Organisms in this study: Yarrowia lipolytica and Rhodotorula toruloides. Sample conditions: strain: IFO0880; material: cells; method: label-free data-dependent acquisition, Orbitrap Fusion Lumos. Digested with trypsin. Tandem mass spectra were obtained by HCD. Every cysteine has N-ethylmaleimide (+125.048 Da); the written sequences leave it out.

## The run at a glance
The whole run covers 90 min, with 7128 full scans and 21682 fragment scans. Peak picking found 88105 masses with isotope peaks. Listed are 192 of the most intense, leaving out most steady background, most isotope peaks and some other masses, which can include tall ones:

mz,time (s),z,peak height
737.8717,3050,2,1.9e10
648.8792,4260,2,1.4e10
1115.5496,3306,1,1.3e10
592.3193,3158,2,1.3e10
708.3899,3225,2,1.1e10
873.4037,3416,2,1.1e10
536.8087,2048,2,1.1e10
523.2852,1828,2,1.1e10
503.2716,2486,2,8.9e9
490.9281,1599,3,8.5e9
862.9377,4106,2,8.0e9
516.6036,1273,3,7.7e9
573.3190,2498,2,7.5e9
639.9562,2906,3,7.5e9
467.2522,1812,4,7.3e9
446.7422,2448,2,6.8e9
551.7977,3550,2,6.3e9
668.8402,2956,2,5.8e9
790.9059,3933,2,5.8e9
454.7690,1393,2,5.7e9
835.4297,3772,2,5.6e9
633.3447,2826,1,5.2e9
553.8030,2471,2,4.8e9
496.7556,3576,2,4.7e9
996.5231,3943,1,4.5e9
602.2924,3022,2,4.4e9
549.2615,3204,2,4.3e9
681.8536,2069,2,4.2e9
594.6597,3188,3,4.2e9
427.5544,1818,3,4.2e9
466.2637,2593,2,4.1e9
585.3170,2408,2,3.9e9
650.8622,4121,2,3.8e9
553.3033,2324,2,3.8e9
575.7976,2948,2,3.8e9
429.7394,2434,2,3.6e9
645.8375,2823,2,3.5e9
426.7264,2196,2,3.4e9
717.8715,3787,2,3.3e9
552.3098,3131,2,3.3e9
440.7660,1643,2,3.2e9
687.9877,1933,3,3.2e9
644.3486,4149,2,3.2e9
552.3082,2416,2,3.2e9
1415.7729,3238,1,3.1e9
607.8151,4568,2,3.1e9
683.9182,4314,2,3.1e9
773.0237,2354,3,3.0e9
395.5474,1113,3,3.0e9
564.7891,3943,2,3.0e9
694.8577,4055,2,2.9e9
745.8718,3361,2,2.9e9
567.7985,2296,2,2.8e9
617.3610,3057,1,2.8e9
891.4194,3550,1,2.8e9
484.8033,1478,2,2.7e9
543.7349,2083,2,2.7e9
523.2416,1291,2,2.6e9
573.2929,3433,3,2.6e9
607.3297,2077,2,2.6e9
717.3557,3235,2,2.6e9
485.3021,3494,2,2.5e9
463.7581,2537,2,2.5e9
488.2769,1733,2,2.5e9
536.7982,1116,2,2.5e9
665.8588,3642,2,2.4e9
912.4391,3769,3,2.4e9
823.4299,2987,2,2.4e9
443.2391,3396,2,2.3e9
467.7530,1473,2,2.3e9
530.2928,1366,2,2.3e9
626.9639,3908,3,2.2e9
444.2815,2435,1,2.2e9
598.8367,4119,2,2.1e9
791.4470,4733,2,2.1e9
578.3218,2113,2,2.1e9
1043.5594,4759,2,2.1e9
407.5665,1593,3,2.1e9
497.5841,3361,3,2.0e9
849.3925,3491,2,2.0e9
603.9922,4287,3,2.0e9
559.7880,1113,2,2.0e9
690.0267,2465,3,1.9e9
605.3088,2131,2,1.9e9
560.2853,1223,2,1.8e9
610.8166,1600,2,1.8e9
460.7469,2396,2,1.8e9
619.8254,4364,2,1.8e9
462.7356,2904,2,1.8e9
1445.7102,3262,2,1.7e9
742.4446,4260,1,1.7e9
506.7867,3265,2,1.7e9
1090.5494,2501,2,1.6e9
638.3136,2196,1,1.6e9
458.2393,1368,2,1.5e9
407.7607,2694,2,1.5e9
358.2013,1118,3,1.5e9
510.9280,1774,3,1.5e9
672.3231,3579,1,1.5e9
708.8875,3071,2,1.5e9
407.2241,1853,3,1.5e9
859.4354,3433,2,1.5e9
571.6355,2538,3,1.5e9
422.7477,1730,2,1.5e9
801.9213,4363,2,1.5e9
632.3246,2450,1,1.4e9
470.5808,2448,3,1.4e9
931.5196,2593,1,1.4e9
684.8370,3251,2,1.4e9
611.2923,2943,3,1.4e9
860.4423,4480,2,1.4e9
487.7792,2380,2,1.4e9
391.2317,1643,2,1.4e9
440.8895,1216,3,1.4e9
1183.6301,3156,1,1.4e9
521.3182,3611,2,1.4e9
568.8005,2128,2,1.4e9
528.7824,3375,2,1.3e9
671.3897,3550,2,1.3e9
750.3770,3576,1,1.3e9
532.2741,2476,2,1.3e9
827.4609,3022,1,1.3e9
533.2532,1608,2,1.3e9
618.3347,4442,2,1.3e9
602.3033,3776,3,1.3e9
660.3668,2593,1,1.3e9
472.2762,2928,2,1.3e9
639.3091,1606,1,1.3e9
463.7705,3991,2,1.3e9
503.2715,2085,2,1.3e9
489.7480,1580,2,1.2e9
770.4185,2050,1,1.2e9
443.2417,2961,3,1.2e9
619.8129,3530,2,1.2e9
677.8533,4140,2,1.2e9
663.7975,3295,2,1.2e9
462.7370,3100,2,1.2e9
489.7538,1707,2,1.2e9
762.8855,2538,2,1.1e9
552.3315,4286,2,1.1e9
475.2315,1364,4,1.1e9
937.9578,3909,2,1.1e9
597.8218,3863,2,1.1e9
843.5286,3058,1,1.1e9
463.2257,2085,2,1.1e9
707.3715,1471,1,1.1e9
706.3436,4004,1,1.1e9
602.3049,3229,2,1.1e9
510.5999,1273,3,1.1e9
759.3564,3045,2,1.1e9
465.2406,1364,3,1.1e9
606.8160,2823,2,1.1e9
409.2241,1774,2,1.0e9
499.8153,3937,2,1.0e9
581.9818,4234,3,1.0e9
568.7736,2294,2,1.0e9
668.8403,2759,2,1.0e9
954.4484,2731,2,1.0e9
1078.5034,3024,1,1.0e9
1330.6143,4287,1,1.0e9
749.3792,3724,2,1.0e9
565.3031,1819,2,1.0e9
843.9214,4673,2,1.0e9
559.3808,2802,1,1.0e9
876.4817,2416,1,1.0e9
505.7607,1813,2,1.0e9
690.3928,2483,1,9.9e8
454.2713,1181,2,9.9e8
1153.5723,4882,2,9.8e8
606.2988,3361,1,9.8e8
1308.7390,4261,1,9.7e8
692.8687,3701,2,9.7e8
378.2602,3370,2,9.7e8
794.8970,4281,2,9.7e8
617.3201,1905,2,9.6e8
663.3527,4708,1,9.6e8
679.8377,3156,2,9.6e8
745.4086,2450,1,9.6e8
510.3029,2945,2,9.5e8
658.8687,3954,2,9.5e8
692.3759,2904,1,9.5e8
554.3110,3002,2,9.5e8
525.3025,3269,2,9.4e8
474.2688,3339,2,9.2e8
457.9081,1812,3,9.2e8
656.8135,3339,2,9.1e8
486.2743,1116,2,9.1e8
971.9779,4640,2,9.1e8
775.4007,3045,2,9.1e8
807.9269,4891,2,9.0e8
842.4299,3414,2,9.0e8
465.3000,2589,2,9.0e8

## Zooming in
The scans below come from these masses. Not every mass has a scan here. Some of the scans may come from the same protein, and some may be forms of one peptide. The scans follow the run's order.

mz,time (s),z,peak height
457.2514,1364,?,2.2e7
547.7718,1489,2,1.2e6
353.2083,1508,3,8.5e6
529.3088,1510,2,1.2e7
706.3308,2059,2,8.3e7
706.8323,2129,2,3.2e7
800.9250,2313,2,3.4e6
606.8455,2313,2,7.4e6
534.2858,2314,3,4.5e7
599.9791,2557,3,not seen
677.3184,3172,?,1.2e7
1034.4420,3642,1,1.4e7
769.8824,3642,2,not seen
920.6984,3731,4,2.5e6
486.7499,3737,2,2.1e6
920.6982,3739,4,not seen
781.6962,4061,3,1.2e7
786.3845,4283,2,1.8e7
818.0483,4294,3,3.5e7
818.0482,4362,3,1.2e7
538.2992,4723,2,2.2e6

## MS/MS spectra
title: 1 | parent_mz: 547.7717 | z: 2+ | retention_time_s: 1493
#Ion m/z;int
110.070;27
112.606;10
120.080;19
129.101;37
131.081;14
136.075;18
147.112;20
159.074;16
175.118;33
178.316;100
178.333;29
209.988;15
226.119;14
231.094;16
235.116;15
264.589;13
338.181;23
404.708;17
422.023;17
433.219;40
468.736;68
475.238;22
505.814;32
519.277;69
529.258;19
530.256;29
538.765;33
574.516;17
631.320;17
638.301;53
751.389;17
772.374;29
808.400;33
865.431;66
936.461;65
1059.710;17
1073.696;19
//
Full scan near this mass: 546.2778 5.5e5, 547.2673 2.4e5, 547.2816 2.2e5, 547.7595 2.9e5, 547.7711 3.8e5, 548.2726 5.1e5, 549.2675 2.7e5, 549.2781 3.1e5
Possible identities:
  GTAGGLYHYR | 99%
Fragment matches:
m/z 468.736: y8(2+)
m/z 865.431: y7
m/z 936.461: y8
m/z 638.301: y4
m/z 433.219: y7(2+)
m/z 175.118: y1
m/z 808.400: y6
m/z 538.765: parent-18(2+)
m/z 110.070: imm. H
m/z 338.181: y2
m/z 475.238: y3
m/z 136.075: imm. Y
m/z 404.708: y6(2+)
m/z 751.389: y5
m/z 159.074: b2
m/z 131.081: a2

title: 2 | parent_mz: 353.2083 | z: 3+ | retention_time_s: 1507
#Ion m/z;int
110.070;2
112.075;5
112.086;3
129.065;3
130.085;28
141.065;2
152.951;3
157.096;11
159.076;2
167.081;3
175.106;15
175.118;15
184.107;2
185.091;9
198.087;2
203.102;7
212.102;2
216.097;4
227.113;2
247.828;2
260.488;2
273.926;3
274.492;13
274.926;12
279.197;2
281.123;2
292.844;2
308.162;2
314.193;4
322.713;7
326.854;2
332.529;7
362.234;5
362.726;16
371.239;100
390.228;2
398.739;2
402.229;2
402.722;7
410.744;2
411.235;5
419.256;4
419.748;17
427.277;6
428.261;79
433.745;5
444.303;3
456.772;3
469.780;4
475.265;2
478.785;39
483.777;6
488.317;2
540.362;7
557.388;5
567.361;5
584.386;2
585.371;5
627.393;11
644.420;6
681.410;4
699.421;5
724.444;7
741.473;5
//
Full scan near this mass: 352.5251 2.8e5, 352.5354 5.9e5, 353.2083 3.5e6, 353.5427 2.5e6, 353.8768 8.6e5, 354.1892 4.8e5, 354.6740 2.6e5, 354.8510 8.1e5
Possible identities:
  TTNPSLLRR | 99%
Fragment matches:
m/z 371.239: y6(2+)
m/z 428.261: y7(2+)
m/z 478.785: y8(2+)
m/z 419.748: y7-17(2+)
m/z 362.726: y6-17(2+)
m/z 175.106: a2
m/z 175.118: y1
m/z 627.393: y5-17
m/z 185.091: b2-18
m/z 203.102: b2
m/z 540.362: y4-17
m/z 322.713: y5(2+)
m/z 724.444: y6-17
m/z 644.420: y5
m/z 427.277: y3-17
m/z 741.473: y6
m/z 362.234: y6-18(2+)
m/z 567.361: internal-PSLLR
m/z 557.388: y4
m/z 314.193: y2-17
m/z 216.097: internal-TN
m/z 469.780: y8-18(2+)
m/z 419.256: y7-18(2+)
m/z 444.303: y3
m/z 112.086: imm. R-17
m/z 212.102: internal-NP
m/z 247.828: y6(3+)
m/z 279.197: y4(2+)
m/z 184.107: internal-NP-28
m/z 198.087: internal-TN-18

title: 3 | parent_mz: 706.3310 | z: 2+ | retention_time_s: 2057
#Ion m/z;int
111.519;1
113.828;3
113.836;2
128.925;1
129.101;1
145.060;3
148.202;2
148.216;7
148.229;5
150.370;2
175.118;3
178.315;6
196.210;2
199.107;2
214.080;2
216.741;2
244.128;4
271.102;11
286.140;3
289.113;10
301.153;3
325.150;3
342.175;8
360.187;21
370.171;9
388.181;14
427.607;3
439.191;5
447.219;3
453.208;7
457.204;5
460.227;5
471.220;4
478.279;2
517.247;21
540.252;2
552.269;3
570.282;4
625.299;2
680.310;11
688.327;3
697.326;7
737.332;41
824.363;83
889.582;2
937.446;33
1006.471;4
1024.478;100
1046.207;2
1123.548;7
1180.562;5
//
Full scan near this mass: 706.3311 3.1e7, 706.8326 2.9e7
Possible identities:
  SGSGVSLSGYGGGGGGR | 99%
Fragment matches:
m/z 1024.478: y12
m/z 824.363: y10
m/z 737.332: y9
m/z 937.446: y11
m/z 360.187: a5
m/z 517.247: y7
m/z 388.181: b5
m/z 680.310: y8
m/z 271.102: b4-18
m/z 289.113: b4
m/z 370.171: b5-18
m/z 1123.548: y13
m/z 697.326: parent-18(2+)
m/z 1180.562: y14
m/z 460.227: y6
m/z 457.204: b6-18
m/z 570.282: b7-18
m/z 1006.471: y12-18
m/z 244.128: internal-SGV
m/z 175.118: y1
m/z 145.060: b2
m/z 625.299: y15-18(2+)
m/z 214.080: b3-18

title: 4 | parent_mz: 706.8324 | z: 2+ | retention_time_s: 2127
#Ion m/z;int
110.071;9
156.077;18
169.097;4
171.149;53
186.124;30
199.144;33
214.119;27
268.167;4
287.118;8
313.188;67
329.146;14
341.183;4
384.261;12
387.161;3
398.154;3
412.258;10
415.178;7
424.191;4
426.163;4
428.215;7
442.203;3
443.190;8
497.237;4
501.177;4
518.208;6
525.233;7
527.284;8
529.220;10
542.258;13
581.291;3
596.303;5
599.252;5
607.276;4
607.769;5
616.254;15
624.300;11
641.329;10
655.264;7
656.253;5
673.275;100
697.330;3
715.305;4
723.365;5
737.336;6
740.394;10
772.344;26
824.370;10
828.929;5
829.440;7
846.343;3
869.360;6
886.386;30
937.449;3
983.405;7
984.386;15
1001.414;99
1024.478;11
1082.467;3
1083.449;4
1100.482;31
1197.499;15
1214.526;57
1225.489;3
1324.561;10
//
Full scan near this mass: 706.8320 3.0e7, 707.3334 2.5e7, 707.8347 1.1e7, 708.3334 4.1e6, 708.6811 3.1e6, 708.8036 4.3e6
Possible identities:
  SGSGVSLSGYGGGGGGR isolated at M+1 | 65%
Fragment matches:
m/z 1024.478: y12
m/z 824.370: y10
m/z 737.336: y9
m/z 937.449: y11
m/z 697.330: parent-18(2+)

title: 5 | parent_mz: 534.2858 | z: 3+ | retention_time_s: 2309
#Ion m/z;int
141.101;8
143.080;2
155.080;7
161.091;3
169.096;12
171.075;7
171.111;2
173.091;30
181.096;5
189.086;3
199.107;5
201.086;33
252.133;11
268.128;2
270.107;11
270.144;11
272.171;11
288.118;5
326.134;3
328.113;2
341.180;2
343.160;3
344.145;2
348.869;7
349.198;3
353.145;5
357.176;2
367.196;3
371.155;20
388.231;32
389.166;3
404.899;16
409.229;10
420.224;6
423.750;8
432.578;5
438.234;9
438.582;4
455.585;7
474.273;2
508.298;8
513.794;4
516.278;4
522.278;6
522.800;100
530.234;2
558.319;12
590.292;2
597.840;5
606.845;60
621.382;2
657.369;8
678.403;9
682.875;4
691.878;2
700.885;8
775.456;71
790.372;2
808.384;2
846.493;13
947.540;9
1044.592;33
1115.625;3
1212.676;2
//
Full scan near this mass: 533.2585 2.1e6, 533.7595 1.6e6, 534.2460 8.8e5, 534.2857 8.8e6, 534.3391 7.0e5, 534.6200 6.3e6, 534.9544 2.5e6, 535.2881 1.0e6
Possible identities:
  AESTPAPTAPGLVHPR | 99%
Fragment matches:
m/z 522.800: y10(2+)
m/z 775.456: y7
m/z 606.845: y12(2+)
m/z 201.086: b2
m/z 1044.592: y10
m/z 388.231: y7(2+)
m/z 173.091: a2
m/z 371.155: b4-18
m/z 846.493: y8
m/z 169.096: internal-PA
m/z 558.319: y11(2+)
m/z 270.144: internal-TPA
m/z 270.107: b3-18
m/z 252.133: internal-TPA-18
m/z 272.171: y2
m/z 409.229: y3
m/z 678.403: y6
m/z 438.234: internal-PAPTA
m/z 947.540: y9
m/z 700.885: y14(2+)
m/z 423.750: y8(2+)
m/z 508.298: y4
m/z 141.101: internal-PA-28
m/z 657.369: y13(2+)
m/z 155.080: internal-PG
m/z 171.075: internal-ST-18
m/z 288.118: b3
m/z 181.096: internal-TP-18
m/z 597.840: y12-18(2+)
m/z 199.107: internal-TP
m/z 438.582: y13(3+)
m/z 513.794: y10-18(2+)
m/z 1115.625: y11
m/z 161.091: internal-ST-28
m/z 189.086: internal-ST
m/z 367.196: internal-TPAP
m/z 389.166: b4
m/z 357.176: internal-STPA
m/z 621.382: y5
m/z 171.111: internal-GL
m/z 341.180: internal-APTA
m/z 691.878: y14-18(2+)
m/z 1212.676: y12
m/z 474.273: y9(2+)
m/z 808.384: b9-18

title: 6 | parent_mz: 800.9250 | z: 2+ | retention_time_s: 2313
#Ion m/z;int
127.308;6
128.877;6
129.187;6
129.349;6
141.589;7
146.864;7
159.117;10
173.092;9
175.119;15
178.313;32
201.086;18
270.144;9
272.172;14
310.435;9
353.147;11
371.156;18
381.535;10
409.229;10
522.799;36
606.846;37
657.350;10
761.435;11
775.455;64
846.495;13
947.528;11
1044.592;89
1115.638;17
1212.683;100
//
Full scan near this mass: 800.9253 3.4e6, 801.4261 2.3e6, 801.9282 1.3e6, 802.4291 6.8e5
The same neutral mass as scan 5, in a different charge state and at about the same time. Recurring here: that scan's y3, y7, y8, y10, y10(2+), y11, y12 and y12(2+).
Possible identities:
  AESTPAPTAPGLVHPR | 99%
Fragment matches:
m/z 1212.683: y12
m/z 1044.592: y10
m/z 775.455: y7
m/z 606.846: y12(2+)
m/z 522.799: y10(2+)
m/z 201.086: b2
m/z 371.156: b4-18
m/z 1115.638: y11
m/z 175.119: y1
m/z 272.172: y2
m/z 846.495: y8
m/z 409.229: y3
m/z 270.144: internal-TPA
m/z 173.092: a2

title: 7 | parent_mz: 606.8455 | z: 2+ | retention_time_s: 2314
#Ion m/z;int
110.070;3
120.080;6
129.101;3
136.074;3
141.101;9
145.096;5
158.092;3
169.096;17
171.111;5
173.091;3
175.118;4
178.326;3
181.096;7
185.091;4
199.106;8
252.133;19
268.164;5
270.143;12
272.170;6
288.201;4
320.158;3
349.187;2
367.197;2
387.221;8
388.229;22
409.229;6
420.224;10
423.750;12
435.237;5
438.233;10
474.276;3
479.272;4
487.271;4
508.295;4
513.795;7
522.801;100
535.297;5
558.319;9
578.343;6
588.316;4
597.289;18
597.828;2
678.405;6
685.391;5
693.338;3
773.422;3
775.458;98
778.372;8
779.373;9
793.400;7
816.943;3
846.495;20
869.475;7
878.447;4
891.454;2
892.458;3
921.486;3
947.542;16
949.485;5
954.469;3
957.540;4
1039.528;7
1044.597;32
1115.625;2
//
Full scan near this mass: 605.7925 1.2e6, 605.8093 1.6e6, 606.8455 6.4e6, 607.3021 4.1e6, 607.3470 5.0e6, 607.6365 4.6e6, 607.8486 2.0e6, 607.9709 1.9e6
Relative to scan 6, this peptide measures about 388.16 Da lighter. The peaks in common include that scan's y1, y2, y3, y7, y8, y10, y10(2+) and y11.
Possible identities:
  PAPTAPGLVHPR | 99%
Fragment matches:
m/z 522.801: y10(2+)
m/z 775.458: y7
m/z 1044.597: y10
m/z 388.229: y7(2+)
m/z 846.495: y8
m/z 252.133: internal-APT-18
m/z 169.096: b2
m/z 947.542: y9
m/z 423.750: y8(2+)
m/z 270.143: internal-APT
m/z 420.224: b5-18
m/z 438.233: b5
m/z 141.101: a2
m/z 558.319: y11(2+)
m/z 199.106: internal-PT
m/z 181.096: internal-PT-18
m/z 513.795: y10-18(2+)
m/z 409.229: y3
m/z 272.170: y2
m/z 678.405: y6
m/z 171.111: internal-GL
m/z 145.096: internal-TA-28
m/z 535.297: b6
m/z 268.164: internal-PGL
m/z 508.295: y4
m/z 175.118: y1
m/z 474.276: y9(2+)
m/z 110.070: imm. H
m/z 173.091: internal-TA
m/z 158.092: y1-17
m/z 367.197: b4
m/z 1115.625: y11
m/z 349.187: b4-18

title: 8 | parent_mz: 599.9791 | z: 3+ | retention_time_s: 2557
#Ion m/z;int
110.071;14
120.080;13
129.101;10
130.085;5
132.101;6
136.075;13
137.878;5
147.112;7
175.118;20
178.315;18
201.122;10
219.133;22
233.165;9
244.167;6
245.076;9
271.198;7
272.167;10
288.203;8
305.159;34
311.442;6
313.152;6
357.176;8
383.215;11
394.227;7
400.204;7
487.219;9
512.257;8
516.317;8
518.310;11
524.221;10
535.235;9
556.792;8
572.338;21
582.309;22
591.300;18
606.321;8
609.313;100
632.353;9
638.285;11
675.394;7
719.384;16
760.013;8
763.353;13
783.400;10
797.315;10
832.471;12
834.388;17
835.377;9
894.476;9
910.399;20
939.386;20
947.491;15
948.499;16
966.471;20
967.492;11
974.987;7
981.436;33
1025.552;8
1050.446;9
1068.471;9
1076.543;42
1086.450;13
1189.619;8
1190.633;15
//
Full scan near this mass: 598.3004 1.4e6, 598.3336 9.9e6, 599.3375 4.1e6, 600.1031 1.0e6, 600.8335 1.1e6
Possible identities: no confident match

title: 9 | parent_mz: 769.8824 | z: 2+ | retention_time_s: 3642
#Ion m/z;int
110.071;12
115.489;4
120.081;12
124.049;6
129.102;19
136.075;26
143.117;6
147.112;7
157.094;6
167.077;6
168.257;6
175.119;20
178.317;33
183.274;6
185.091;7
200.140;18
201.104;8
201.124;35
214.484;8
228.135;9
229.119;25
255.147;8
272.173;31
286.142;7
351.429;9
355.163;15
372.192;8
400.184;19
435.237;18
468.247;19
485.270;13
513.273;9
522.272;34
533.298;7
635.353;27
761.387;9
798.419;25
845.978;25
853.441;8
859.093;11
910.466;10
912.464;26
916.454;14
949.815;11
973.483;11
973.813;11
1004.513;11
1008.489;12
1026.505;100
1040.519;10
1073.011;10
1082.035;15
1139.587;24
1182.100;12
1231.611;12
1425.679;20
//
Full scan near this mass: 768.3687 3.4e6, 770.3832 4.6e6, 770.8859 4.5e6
Possible identities: no reliable match

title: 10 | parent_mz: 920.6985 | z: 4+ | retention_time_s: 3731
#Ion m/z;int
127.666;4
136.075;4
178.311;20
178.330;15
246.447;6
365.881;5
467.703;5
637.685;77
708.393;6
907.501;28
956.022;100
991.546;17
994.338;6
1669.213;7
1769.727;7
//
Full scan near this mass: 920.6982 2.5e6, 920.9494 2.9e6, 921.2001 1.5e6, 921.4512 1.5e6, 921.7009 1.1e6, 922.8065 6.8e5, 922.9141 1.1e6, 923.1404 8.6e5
Possible identities:
  NGSFLHTYGPGDSDSYAPPSLTPSRPAPPVPPSASR | 60%
Fragment matches:
m/z 956.022: y19(2+)
m/z 637.685: y19(3+)
m/z 907.501: y9
m/z 991.546: y20(2+)
m/z 1769.727: b17
m/z 708.393: y14(2+)
m/z 136.075: imm. Y

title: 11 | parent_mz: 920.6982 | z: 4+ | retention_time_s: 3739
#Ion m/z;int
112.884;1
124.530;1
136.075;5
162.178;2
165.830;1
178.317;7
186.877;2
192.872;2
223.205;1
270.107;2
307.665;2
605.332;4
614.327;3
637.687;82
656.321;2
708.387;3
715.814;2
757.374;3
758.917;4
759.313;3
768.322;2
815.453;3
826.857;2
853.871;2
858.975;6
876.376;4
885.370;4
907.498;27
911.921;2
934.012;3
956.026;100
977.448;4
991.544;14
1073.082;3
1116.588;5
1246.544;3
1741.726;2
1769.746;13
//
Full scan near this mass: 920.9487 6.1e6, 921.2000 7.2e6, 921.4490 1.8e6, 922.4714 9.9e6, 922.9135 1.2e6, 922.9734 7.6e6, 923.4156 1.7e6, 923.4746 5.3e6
Possible identities:
  NGSFLHTYGPGDSDSYAPPSLTPSRPAPPVPPSASR | 90%
Fragment matches:
m/z 956.026: y19(2+)
m/z 637.687: y19(3+)
m/z 907.498: y9
m/z 991.544: y20(2+)
m/z 1769.746: b17
m/z 858.975: y17(2+)
m/z 1116.588: y22(2+)
m/z 136.075: imm. Y
m/z 605.332: y18(3+)
m/z 885.370: b17(2+)
m/z 977.448: b9
m/z 876.376: b17-18(2+)
m/z 758.917: y15(2+)
m/z 614.327: y6
m/z 759.313: b15-18(2+)
m/z 1073.082: y21(2+)
m/z 708.387: y14(2+)
m/z 1246.544: b12
m/z 815.453: y16(2+)
m/z 757.374: b7
m/z 656.321: b6
m/z 715.814: b14-18(2+)
m/z 768.322: b15(2+)
m/z 270.107: internal-PGD
m/z 307.665: y6(2+)

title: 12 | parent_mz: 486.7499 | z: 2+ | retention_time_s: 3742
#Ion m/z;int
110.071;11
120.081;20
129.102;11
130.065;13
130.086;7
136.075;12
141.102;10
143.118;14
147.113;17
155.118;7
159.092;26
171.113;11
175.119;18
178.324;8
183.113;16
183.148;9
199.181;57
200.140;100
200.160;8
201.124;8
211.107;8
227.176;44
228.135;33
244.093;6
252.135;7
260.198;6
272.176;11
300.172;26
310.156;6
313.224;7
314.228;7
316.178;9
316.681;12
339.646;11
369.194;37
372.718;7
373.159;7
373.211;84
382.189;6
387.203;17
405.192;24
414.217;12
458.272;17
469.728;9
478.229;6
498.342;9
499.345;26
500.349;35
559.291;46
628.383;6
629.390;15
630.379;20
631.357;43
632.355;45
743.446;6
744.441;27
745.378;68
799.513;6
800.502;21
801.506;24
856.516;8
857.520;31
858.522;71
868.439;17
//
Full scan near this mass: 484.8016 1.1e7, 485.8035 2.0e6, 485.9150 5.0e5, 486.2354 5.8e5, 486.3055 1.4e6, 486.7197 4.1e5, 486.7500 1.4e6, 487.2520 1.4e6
Possible identities: unknown

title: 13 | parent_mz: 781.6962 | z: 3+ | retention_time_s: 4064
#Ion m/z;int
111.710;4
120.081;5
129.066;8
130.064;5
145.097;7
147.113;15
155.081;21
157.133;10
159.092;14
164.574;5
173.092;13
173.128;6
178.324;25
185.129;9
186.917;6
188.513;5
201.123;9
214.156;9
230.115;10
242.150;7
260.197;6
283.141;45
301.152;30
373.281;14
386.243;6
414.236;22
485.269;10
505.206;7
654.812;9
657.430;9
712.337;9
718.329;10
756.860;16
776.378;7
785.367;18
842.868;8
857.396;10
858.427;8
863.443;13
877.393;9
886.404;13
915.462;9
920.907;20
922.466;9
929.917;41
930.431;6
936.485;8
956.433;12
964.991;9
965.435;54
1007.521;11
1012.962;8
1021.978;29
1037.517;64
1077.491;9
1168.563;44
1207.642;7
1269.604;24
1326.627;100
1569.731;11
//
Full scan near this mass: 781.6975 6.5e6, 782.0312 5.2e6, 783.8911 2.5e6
Possible identities: unassigned

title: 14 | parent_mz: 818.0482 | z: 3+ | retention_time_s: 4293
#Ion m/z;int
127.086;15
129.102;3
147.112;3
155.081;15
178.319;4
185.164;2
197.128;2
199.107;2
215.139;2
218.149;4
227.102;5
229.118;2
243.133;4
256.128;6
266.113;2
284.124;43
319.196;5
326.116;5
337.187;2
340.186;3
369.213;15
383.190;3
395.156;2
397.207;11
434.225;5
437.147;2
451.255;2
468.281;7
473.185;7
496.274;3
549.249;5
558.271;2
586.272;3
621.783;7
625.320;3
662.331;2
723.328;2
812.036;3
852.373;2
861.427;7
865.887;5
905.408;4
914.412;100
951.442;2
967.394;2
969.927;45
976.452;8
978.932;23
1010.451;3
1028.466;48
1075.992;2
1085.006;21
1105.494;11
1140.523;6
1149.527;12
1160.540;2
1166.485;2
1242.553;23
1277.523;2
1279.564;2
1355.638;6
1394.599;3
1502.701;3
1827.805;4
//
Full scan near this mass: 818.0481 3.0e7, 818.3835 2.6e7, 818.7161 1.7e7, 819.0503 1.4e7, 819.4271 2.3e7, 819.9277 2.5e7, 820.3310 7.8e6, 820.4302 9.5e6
Possible identities:
  GPEIVEPCFIHEDAQIDDTAK | 99%
Fragment matches:
m/z 914.412: y15(2+)
m/z 1028.466: y17(2+)
m/z 969.927: y16-18(2+)
m/z 284.124: b3
m/z 978.932: y16(2+)
m/z 1242.553: y11
m/z 1085.006: y18(2+)
m/z 155.081: b2
m/z 369.213: a4
m/z 127.086: a2
m/z 1149.527: y19(2+)
m/z 1105.494: y10
m/z 397.207: b4
m/z 976.452: y9
m/z 861.427: y8
m/z 468.281: a5
m/z 473.185: internal-PCF
m/z 621.783: y11(2+)
m/z 1355.638: y12
m/z 256.128: a3
m/z 1140.523: y19-18(2+)
m/z 227.102: internal-PE
m/z 434.225: y4
m/z 326.116: internal-PC
m/z 865.887: y14(2+)
m/z 319.196: y3
m/z 549.249: y5
m/z 905.408: y15-18(2+)
m/z 218.149: y2
m/z 243.133: internal-EI
m/z 1827.805: y15
m/z 812.036: parent-18(3+)
m/z 147.112: y1
m/z 625.320: b6
m/z 340.186: internal-PEI
m/z 129.102: y1-18
m/z 496.274: b5
m/z 1502.701: y13
m/z 723.328: internal-PCFIH
m/z 852.373: internal-PCFIHE
m/z 662.331: y6
m/z 1075.992: y18-18(2+)
m/z 199.107: internal-PE-28
m/z 266.113: b3-18
m/z 215.139: internal-EI-28
m/z 229.118: internal-VE

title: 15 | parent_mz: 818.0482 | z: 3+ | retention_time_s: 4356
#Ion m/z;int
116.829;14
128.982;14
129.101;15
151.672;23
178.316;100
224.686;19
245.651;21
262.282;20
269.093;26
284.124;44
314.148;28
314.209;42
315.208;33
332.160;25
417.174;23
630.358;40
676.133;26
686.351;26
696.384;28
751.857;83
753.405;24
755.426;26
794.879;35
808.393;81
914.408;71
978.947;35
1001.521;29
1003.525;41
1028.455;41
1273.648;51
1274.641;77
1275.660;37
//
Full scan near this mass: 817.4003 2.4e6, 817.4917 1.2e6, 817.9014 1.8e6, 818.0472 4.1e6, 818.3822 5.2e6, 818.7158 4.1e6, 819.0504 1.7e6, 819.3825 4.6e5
The same precursor as scan 14. Shared peaks include that scan's b3, y15(2+), y16(2+) and y17(2+).
Possible identities:
  GPEIVEPCFIHEDAQIDDTAK | 90%
Fragment matches:
m/z 751.857: y13(2+)
m/z 914.408: y15(2+)
m/z 284.124: b3
m/z 1028.455: y17(2+)
m/z 978.947: y16(2+)
m/z 129.101: y1-18

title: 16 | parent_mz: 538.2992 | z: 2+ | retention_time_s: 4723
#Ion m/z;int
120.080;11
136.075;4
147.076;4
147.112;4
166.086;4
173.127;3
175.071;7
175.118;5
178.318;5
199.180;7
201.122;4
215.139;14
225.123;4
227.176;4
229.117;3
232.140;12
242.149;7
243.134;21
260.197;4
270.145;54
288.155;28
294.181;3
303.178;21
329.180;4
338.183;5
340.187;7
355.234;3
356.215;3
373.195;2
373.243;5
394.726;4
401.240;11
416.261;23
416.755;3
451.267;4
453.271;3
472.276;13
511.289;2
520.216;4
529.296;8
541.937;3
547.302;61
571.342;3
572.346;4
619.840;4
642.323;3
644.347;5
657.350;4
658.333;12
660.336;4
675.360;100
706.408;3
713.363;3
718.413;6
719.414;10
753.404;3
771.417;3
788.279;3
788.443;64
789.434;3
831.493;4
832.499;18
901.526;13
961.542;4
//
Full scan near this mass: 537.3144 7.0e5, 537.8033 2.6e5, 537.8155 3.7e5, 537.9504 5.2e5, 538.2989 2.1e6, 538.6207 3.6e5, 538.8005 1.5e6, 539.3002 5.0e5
Possible identities:
  SSLLQMLAGR | 99%
Fragment matches:
m/z 675.360: y6
m/z 788.443: y7
m/z 547.302: y5
m/z 270.145: b3-18
m/z 288.155: b3
m/z 416.261: y4
m/z 303.178: y3
m/z 901.526: y8
m/z 232.140: y2
m/z 658.333: y6-17
m/z 401.240: b4
m/z 529.296: b5
m/z 199.180: internal-LL-28
m/z 175.071: b2
m/z 242.149: internal-LQ
m/z 373.243: a4
m/z 175.118: y1
m/z 338.183: y6(2+)
m/z 451.267: y8(2+)
m/z 660.336: b6
m/z 394.726: y7(2+)
m/z 201.122: internal-SL
m/z 147.076: a2
m/z 227.176: internal-LL
m/z 771.417: y7-17
m/z 173.127: internal-SL-28
m/z 355.234: internal-LLQ
m/z 642.323: b6-18
m/z 511.289: b5-18

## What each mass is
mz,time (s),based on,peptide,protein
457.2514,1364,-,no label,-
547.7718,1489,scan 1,GTAGGLYHYR,mannose-1-phosphate guanylyltransferase (A0A0K3CU80)
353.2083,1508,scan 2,TTNPSLLRR,mannose-1-phosphate guanylyltransferase (A0A0K3CU80)
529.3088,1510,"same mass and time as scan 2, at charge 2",TTNPSLLRR,mannose-1-phosphate guanylyltransferase (A0A0K3CU80)
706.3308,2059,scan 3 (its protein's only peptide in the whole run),SGSGVSLSGYGGGGGGR,BY PROTMAP: gi|342318924|gb|EGU10880.1| Proteophosphoglycan ppg4 [Rhodotorula glutinis ATCC 204091] (A0A0K3CQ17) (rests on one peptide)
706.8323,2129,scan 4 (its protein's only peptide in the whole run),SGSGVSLSGYGGGGGGR isolated at M+1 (uncertain),"BY PROTMAP: gi|342318924|gb|EGU10880.1| Proteophosphoglycan ppg4 [Rhodotorula glutinis ATCC 204091] (A0A0K3CQ17), if the peptide is right (rests on one peptide)"
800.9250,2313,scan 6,AESTPAPTAPGLVHPR,FGENESH: predicted gene_7.252 protein (A0A0K3CLC9)
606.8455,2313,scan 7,PAPTAPGLVHPR,FGENESH: predicted gene_7.252 protein (A0A0K3CLC9)
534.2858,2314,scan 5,AESTPAPTAPGLVHPR,FGENESH: predicted gene_7.252 protein (A0A0K3CLC9)
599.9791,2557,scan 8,no label,-
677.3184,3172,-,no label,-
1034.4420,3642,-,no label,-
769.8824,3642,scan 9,no label,-
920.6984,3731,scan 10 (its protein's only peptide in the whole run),NGSFLHTYGPGDSDSYAPPSLTPSRPAPPVPPSASR (uncertain),"non-specific serine/threonine protein kinase (A0A0K3CTD7), if the peptide is right (rests on one peptide)"
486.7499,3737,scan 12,no label,-
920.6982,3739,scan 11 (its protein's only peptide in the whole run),NGSFLHTYGPGDSDSYAPPSLTPSRPAPPVPPSASR,non-specific serine/threonine protein kinase (A0A0K3CTD7) (rests on one peptide)
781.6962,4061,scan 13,no label,-
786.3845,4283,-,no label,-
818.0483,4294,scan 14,GPEIVEPCFIHEDAQIDDTAK,mannose-1-phosphate guanylyltransferase (A0A0K3CU80)
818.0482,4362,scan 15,GPEIVEPCFIHEDAQIDDTAK,mannose-1-phosphate guanylyltransferase (A0A0K3CU80)
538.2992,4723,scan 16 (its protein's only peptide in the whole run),SSLLQMLAGR,RHTO0S01e07008g1_1 (A0A061AKD2) (rests on one peptide)

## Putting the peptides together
- Scans 1, 2, 14 and 15: 3 peptides of mannose-1-phosphate guanylyltransferase (FGENESH: predicted gene_14.192, A0A0K3CU80). These scans cover residues 113-122, 288-296 and 314-334 of its 436 residues.
- Scans 5, 6 and 7: 2 peptides of FGENESH: predicted gene_7.252 protein (FGENESH: predicted gene_7.252, A0A0K3CLC9). These scans cover residues 588-603 of its 1375 residues.